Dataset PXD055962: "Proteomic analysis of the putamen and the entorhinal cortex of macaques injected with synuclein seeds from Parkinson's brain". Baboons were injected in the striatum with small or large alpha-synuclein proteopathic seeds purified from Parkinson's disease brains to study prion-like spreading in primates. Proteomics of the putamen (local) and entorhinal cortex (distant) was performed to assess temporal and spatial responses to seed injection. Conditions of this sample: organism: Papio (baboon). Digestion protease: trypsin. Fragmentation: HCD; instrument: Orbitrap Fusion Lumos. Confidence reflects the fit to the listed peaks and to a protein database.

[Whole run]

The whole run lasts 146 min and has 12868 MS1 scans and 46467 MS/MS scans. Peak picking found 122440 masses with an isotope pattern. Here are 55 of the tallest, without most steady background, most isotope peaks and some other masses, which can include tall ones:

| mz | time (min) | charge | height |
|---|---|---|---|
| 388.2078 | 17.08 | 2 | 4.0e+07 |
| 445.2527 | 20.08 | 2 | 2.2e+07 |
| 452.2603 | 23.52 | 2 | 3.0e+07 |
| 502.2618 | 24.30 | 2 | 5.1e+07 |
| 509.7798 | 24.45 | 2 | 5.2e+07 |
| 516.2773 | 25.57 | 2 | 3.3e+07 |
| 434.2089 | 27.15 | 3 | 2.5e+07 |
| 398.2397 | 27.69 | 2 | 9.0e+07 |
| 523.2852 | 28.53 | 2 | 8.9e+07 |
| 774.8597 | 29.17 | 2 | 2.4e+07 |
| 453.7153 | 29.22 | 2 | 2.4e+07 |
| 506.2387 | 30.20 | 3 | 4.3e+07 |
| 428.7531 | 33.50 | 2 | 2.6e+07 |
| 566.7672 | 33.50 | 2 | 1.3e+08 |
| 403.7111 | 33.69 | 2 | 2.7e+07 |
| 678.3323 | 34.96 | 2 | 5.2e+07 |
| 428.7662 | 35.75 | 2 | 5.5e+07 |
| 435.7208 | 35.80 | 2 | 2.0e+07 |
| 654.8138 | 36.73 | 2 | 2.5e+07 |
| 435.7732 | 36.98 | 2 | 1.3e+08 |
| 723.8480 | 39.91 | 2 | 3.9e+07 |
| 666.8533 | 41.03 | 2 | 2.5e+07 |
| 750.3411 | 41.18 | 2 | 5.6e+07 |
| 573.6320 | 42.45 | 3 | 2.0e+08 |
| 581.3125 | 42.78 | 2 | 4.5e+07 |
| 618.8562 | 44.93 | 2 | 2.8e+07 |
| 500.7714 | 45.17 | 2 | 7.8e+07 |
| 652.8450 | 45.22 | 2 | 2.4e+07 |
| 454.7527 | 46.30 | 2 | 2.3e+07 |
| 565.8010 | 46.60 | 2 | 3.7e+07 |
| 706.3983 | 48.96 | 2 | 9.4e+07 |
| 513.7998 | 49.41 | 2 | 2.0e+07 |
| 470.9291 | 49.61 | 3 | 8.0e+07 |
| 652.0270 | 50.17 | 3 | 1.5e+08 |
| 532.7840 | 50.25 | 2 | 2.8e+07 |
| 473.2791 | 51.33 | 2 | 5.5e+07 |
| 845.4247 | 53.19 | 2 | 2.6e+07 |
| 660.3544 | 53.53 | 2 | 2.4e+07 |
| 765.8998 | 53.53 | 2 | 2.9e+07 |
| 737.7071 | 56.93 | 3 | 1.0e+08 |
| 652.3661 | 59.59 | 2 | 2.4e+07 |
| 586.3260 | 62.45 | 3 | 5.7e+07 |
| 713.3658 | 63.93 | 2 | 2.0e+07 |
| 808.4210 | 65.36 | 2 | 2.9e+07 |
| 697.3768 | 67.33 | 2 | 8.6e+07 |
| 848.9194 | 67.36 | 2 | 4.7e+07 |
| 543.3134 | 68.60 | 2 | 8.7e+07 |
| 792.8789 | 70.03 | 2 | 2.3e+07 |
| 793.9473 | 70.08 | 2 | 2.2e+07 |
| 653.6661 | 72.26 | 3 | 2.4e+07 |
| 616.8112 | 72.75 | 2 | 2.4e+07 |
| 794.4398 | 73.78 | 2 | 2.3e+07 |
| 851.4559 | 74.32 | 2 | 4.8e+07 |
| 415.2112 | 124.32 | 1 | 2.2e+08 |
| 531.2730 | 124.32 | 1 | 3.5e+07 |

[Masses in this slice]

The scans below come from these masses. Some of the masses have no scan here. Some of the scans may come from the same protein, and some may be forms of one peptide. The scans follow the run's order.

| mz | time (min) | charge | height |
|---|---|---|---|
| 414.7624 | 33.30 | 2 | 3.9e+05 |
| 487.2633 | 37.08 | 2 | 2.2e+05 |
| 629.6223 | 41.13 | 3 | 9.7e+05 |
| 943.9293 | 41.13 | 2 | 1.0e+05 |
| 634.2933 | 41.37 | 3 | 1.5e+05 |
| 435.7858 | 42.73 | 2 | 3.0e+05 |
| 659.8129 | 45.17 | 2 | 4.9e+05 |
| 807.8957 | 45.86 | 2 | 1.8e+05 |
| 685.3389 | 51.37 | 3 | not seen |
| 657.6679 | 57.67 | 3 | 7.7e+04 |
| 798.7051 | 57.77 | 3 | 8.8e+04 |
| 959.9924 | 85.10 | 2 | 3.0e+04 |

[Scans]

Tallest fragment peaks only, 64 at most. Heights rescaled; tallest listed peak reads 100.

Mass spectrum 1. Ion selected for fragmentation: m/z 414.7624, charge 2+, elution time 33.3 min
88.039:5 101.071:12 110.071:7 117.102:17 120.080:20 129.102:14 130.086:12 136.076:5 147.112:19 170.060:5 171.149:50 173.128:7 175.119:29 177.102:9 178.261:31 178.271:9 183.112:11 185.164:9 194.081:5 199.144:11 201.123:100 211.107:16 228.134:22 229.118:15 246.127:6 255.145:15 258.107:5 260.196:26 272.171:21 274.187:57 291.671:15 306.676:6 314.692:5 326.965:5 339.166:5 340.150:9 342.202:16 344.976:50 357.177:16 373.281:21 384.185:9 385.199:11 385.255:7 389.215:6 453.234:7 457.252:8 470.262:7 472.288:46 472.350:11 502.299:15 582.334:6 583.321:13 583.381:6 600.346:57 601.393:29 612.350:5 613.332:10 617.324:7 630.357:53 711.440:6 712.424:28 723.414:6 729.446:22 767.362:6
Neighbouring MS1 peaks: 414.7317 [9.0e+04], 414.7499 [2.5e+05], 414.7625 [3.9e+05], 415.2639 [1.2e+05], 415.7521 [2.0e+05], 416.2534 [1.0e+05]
Peak labels: 147.11 y1 +K, 260.20 y2 +L, 373.28 y3 +L, 472.35 y4 +V, 601.39 y5 +E, 729.45 y6 +Q, 228.13 b2 +VQ, 357.18 b3 +E, 129.10 y1-H2O, 130.09 y1-NH3, 583.38 y5-H2O, 711.44 y6-H2O, 712.42 y6-NH3, 211.11 b2-NH3, 339.17 b3-H2O, 340.15 b3-NH3, 342.20 int. EVL, 470.26 int. QEVL, 101.07 immonium Q
Possible peptides:
#1 VQEVLLK - very likely
Source protein: Hypoxia up-regulated protein 1 (HYOU1, A0A096N338, Papio anubis)

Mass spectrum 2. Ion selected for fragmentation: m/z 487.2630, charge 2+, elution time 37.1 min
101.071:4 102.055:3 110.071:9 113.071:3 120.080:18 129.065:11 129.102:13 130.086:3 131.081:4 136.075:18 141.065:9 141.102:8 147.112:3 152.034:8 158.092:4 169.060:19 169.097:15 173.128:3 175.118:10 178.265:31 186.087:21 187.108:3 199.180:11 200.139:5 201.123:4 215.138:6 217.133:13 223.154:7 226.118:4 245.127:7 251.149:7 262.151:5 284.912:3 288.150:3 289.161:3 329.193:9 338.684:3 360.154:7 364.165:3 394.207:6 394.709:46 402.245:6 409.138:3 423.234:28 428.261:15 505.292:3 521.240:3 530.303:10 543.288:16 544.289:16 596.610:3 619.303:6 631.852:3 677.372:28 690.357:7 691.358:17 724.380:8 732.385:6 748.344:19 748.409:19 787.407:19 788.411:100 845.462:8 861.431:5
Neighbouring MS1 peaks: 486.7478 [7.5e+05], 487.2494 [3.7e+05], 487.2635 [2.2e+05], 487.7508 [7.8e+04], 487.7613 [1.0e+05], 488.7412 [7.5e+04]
Peak labels: 175.12 y1 +R, 289.16 y2 +N, 402.25 y3 +L, 530.30 y4 +Q, 677.37 y5 +F, 748.41 y6 +A, 845.46 y7 +P, 423.23 y7^2+, 129.07 b2 +GA, 226.12 b3 +P, 158.09 y1-NH3, 101.07 a2, 120.08 immonium F
Possible peptides:
#1 GAPAFQLNR - near certain
Source protein: PILR alpha associated neural protein (PIANP, A0A096MN51, Papio anubis)
Further peaks fit a co-eluting peptide: GQPFDVGPR [z=2] - 186.09 b2, 329.19 y3, 428.26 y4, 543.29 y5, 690.36 y6, 787.41 y7

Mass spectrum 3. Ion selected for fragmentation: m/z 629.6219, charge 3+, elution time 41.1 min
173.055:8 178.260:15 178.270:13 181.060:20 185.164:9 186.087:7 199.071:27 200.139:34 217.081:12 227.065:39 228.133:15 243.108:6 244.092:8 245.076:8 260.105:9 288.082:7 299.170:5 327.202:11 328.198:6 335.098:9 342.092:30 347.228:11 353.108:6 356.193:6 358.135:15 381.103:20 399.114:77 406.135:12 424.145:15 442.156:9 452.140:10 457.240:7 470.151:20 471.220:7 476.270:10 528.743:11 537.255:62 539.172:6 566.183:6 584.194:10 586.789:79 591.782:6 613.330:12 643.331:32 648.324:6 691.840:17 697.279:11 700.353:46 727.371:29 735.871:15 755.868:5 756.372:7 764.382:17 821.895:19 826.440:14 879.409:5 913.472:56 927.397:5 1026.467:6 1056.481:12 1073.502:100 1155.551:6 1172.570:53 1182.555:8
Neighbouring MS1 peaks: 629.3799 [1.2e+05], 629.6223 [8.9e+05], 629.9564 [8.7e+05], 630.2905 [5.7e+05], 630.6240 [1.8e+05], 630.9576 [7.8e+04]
Peak labels: 347.23 y3 +SLK, 476.27 y4 +E, 613.33 y5 +H, 727.37 y6 +N, 826.44 y7 +V, 913.47 y8 +S, 457.24 y8^2+, 1073.50 y9 +C(+57.02), 537.26 y9^2+, 1172.57 y10 +V, 586.79 y10^2+, 643.33 y11^2+ +I, 700.35 y12^2+ +N, 735.87 y13^2+ +A, 764.38 y14^2+ +G, 821.90 y15^2+ +D, 879.41 y16^2+ +D, 245.08 b2 +ED, 1056.48 y9-NH3, 528.74 y9-NH3^2+, 1155.55 y10-NH3, 691.84 y12-NH3^2+, 755.87 y14-NH3^2+, 227.07 b2-H2O, 342.09 b3-H2O, 399.11 b4-H2O, 470.15 b5-H2O, 584.19 b6-H2O, 697.28 b7-H2O, 217.08 a2, 173.06 int. DG, 186.09 int. AN, 200.14 int. NI-CO, 228.13 int. NI, 243.11 int. GAN, 244.09 int. DGA, 260.11 int. VC(+57.02), 288.08 int. DDG, 299.17 int. ANI, 327.20 int. NIV, 356.19 int. GANI, 358.14 int. DGAN, 756.37 y14-NH3^2+ iso1
Possible peptides:
#1 EDDGANIVC(+57.02)SVNHESLK - near certain
Source protein: Cell adhesion molecule 3 (A0A096NQF2, Papio anubis)

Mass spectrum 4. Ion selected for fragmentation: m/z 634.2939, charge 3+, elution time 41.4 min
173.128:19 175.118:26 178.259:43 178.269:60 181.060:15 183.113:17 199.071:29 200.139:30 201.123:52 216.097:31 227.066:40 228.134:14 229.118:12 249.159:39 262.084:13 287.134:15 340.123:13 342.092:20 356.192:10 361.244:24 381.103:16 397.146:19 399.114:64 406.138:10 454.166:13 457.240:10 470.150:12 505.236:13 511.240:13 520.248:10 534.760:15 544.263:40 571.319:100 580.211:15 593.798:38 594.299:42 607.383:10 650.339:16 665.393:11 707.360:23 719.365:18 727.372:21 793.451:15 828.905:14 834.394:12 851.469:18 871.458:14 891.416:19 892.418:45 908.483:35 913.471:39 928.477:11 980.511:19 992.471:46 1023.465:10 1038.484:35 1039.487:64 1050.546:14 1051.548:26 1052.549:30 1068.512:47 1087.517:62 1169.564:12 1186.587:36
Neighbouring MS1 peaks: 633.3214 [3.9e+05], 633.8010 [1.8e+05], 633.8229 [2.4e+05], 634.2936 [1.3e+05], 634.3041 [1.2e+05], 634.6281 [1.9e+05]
Peak labels: 727.37 y6, 913.47 y8 +SV, 457.24 y8^2+, 1087.52 y9 +C(+71.04), 544.26 y9^2+, 1186.59 y10 +V, 593.80 y10^2+, 650.34 y11^2+ +I, 707.36 y12^2+ +N, 828.91 y15^2+ +DGA, 1169.56 y10-NH3, 227.07 b2-H2O, 342.09 b3-H2O, 399.11 b4-H2O, 470.15 b5-H2O, 356.19 int. GANI, 594.30 y10^2+ iso1
Possible peptides:
#1 EDDGANIVC(+71.04)SVNHESLK - toss-up
Source protein: Cell adhesion molecule 3 (A0A096NQF2, Papio anubis), if the peptide is right

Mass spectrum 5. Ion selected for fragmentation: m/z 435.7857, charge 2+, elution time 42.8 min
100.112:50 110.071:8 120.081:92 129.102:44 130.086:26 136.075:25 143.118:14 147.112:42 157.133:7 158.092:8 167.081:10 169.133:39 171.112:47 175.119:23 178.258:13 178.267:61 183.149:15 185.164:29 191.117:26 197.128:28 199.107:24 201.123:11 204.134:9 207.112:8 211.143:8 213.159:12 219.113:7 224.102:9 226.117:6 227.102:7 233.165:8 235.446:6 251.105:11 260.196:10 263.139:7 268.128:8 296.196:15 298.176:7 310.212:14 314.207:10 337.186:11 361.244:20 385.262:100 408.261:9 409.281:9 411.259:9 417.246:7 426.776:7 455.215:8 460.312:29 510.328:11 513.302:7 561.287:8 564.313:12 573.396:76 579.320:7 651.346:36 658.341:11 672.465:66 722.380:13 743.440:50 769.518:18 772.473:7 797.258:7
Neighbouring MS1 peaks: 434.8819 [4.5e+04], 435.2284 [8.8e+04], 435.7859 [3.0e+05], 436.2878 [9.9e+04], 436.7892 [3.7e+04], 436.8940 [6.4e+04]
Peak labels: 147.11 y1 +K, 260.20 y2 +L, 361.24 y3 +T, 460.31 y4 +V, 573.40 y5 +I, 672.47 y6 +V, 769.52 y7 +P, 385.26 y7^2+, 199.11 b2 +TP, 298.18 b3 +V, 411.26 b4 +I, 510.33 b5 +V, 129.10 y1-H2O, 130.09 y1-NH3, 171.11 a2, 426.78 precursor-H2O^2+, 296.20 int. IVT-H2O, 310.21 int. PVI, 314.21 int. IVT, 409.28 int. PVIV
Possible peptides:
#1 TPVIVTLK - near certain
Source protein: Hypoxia up-regulated protein 1 (HYOU1, A0A096N338, Papio anubis)

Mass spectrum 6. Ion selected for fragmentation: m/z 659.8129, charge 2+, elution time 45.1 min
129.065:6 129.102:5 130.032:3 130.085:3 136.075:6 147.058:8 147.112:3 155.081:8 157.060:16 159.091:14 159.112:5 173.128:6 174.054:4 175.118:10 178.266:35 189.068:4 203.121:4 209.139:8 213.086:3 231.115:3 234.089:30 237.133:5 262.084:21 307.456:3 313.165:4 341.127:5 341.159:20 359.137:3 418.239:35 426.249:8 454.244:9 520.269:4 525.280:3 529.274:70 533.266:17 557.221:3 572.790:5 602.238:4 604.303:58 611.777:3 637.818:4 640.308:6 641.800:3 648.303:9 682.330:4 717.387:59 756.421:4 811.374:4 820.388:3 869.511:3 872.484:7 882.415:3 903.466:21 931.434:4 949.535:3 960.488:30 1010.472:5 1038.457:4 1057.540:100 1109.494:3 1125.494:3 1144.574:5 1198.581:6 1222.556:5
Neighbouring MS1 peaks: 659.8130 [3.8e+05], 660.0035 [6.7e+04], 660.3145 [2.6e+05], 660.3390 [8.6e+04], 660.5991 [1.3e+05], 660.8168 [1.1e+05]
Peak labels: 175.12 y1 +R, 418.24 y4 +GSV, 533.27 y5 +D, 604.30 y6 +A, 717.39 y7 +L, 903.47 y8 +W, 960.49 y9 +G, 1057.54 y10 +P, 529.27 y10^2+, 1144.57 y11 +S, 572.79 y11^2+, 262.08 b2 +C(+71.04)S, 359.14 b3 +P, 602.24 b5 +GW, 520.27 y10-H2O^2+, 341.13 b3-H2O, 147.06 a1, 234.09 a2, 155.08 int. PG, 341.16 int. PGW, 454.24 int. PGWL, 525.28 int. PGWLA, 640.31 int. PGWLAD, 159.09 immonium W
Possible peptides:
#1 C(+71.04)SPGWLADGSVR - very likely
Source protein: Brevican core protein (BCAN, A0A096NDK6, Papio anubis)

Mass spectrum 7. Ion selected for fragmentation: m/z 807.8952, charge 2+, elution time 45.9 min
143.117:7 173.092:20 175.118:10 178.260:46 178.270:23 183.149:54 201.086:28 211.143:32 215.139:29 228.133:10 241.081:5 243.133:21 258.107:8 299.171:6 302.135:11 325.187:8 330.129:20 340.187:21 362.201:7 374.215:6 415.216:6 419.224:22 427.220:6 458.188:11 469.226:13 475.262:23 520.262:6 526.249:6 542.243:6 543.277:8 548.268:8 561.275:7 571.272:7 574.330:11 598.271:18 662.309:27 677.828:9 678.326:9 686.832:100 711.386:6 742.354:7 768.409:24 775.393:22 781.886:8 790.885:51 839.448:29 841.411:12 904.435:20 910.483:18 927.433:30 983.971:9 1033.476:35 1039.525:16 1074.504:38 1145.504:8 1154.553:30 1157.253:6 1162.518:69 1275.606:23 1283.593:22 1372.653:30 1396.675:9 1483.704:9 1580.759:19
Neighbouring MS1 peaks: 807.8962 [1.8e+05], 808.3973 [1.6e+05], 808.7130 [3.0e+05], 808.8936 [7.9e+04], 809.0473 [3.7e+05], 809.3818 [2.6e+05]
Peak labels: 362.20 y3 +NTK, 419.22 y4 +G, 548.27 y5 +E, 662.31 y6 +N, 775.39 y7 +I, 904.44 y8 +E, 1033.48 y9 +E, 1162.52 y10 +E, 1275.61 y11 +L, 1372.65 y12 +P, 686.83 y12^2+, 243.13 b2 +LE, 340.19 b3 +P, 677.83 y12-H2O^2+, 742.35 y13-H2O^2+, 215.14 a2, 469.23 int. EPLE, 598.27 int. PLEEE, 678.33 y12-H2O^2+ iso1
Possible peptides:
#1 LEPLEEEINEGNTK - near certain
Source protein: N-terminal EF-hand calcium-binding protein 1 (NECAB1, A0A096N1L9, Papio anubis)
Further peaks fit a co-eluting peptide: AEEAGIGDTPSLEDEAAGHVTQAR [z=3] - 175.12 y1, 201.09 b2, 330.13 b3, 374.22 y3, 458.19 b5, 475.26 y4, 571.27 b6, 574.33 y5, 711.39 y6, 768.41 y7, 839.45 y8, 910.48 y9, 1039.53 y10, 1154.55 y11, 1283.59 y12, 1396.68 y13, 1483.70 y14, 1580.76 y15

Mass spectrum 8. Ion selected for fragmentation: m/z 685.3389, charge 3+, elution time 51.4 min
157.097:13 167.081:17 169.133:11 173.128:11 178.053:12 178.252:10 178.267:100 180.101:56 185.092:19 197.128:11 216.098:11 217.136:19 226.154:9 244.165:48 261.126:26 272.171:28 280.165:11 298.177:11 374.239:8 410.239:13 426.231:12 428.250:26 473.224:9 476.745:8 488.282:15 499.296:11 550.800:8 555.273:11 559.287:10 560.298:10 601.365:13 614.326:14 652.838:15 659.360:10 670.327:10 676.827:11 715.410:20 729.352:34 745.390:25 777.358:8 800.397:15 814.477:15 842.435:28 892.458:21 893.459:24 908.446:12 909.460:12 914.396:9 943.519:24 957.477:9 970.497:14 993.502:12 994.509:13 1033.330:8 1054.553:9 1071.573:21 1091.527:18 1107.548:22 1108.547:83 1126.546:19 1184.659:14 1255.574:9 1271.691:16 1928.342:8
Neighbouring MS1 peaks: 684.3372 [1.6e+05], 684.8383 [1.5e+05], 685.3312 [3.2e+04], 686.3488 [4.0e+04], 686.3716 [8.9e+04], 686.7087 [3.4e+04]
Peak labels: none made
Possible peptides: unknown
Several fragments fit a peptide of similar m/z: IM(+15.99)NTFSVMPSPK [z=2] - 244.17 y2, 261.13 b2, 428.25 y4, 559.29 y5, 745.39 y7, 892.46 y8, 993.50 y9, 1107.55 y10

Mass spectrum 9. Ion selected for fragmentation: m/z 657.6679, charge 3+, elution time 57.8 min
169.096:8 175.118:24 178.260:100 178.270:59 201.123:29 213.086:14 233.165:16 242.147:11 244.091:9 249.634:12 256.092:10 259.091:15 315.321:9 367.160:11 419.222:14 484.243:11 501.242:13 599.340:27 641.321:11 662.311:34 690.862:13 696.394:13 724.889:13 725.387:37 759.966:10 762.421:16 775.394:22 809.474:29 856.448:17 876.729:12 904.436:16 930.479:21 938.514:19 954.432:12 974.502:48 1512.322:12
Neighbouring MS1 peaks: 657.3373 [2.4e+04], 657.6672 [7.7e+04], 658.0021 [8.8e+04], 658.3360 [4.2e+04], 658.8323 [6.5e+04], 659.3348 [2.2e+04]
Relative to scan 7, this peptide measures about 356.21 Da heavier. Recurring here: that scan's y4, y6, y7 and y8. Moved by the same mass: that scan's b2 to 599.34 (b5 here), b3 to 696.39 (b6 here).
Peak labels: 419.22 y4, 662.31 y6 +NE, 775.39 y7 +I, 904.44 y8 +E, 599.34 b5, 696.39 b6 +P, 809.47 b7 +L, 938.51 b8 +E, 201.12 a2
Possible peptides:
#1 DLKLEPLEEEINEGNTK - near certain
Source protein: N-terminal EF-hand calcium-binding protein 1 (NECAB1, A0A096N1L9, Papio anubis)

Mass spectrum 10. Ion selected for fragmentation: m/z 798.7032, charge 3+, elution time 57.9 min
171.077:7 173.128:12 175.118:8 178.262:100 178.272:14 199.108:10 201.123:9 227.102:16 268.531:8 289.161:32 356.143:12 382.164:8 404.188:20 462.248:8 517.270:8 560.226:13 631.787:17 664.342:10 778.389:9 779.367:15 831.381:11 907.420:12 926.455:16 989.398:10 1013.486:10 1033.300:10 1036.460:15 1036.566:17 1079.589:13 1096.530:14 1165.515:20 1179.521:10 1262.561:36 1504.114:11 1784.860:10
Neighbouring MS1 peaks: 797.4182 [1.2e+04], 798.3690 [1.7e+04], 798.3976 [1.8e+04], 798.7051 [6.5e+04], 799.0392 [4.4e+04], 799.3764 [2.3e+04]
Peak labels: 175.12 y1 +R, 289.16 y2 +N, 404.19 y3 +N(+0.98), 517.27 y4 +I, 664.34 y5 +F, 779.37 y6 +D, 907.42 y7 +Q, 1036.46 y8 +E, 1165.52 y9 +E, 1262.56 y10 +P, 631.79 y10^2+, 560.23 b5, 831.38 b8 +LAS, 926.46 b9-H2O, 1013.49 b10-H2O, 173.13 int. SI-CO, 199.11 int. TP, 201.12 int. SI, 227.10 int. PE, 356.14 int. PEE
Possible peptides:
#1 MYGAHLASISTPEEQDFIN(+0.98)NR - very likely
Source protein: Brevican core protein (BCAN, A0A096NDK6, Papio anubis)

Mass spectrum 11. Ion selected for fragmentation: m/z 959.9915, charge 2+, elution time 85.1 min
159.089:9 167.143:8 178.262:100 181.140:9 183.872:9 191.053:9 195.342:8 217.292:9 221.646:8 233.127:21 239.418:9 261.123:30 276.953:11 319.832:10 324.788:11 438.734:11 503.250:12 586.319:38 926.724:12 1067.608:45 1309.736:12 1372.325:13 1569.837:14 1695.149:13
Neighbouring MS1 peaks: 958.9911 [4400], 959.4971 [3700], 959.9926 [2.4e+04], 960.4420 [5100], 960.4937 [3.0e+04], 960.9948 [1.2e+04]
Peak labels: 586.32 y5, 1067.61 y10, 1309.74 y12 +LE, 1569.84 y14 +PY, 503.25 int. PYLE
Possible peptides:
#1 DSFPYLEPLSAIPDVQK - very likely
Source protein: Phosphoinositide phospholipase C (PLCL1, A0A2I3LVH2, Papio anubis)

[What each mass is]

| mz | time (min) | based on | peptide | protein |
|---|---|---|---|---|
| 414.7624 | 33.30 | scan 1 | VQEVLLK | HYOU1 |
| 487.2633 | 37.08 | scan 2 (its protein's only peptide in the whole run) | GAPAFQLNR | PIANP (rests on one peptide) |
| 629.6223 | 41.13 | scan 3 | EDDGANIVC(+57.02)SVNHESLK | Cell adhesion molecule 3 (A0A096NQF2) |
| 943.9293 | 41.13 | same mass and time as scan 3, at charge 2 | EDDGANIVC(+57.02)SVNHESLK | Cell adhesion molecule 3 (A0A096NQF2) |
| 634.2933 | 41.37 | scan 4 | EDDGANIVC(+71.04)SVNHESLK (only a guess) | Cell adhesion molecule 3 (A0A096NQF2), if the peptide is right |
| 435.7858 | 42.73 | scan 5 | TPVIVTLK | HYOU1 |
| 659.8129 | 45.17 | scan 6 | C(+71.04)SPGWLADGSVR | BCAN |
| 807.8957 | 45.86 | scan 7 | LEPLEEEINEGNTK | NECAB1 |
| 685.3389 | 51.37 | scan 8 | unlabelled | - |
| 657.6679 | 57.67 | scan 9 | DLKLEPLEEEINEGNTK | NECAB1 |
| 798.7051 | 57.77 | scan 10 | MYGAHLASISTPEEQDFIN(+0.98)NR | BCAN |
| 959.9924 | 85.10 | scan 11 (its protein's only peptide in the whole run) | DSFPYLEPLSAIPDVQK | PLCL1 (rests on one peptide) |

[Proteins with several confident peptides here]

- Scans 1 and 5: 2 peptides of Hypoxia up-regulated protein 1 (HYOU1, A0A096N338, Papio anubis). These scans cover residues 68-75 and 392-398 of its 1011 residues.
- Scans 6 and 10: 2 peptides of Brevican core protein (BCAN, A0A096NDK6, Papio anubis). These scans cover residues 346-357 and 762-782 of its 962 residues.
- Scans 7 and 9: 2 peptides of N-terminal EF-hand calcium-binding protein 1 (NECAB1, A0A096N1L9, Papio anubis). These scans cover residues 232-248 of its 352 residues.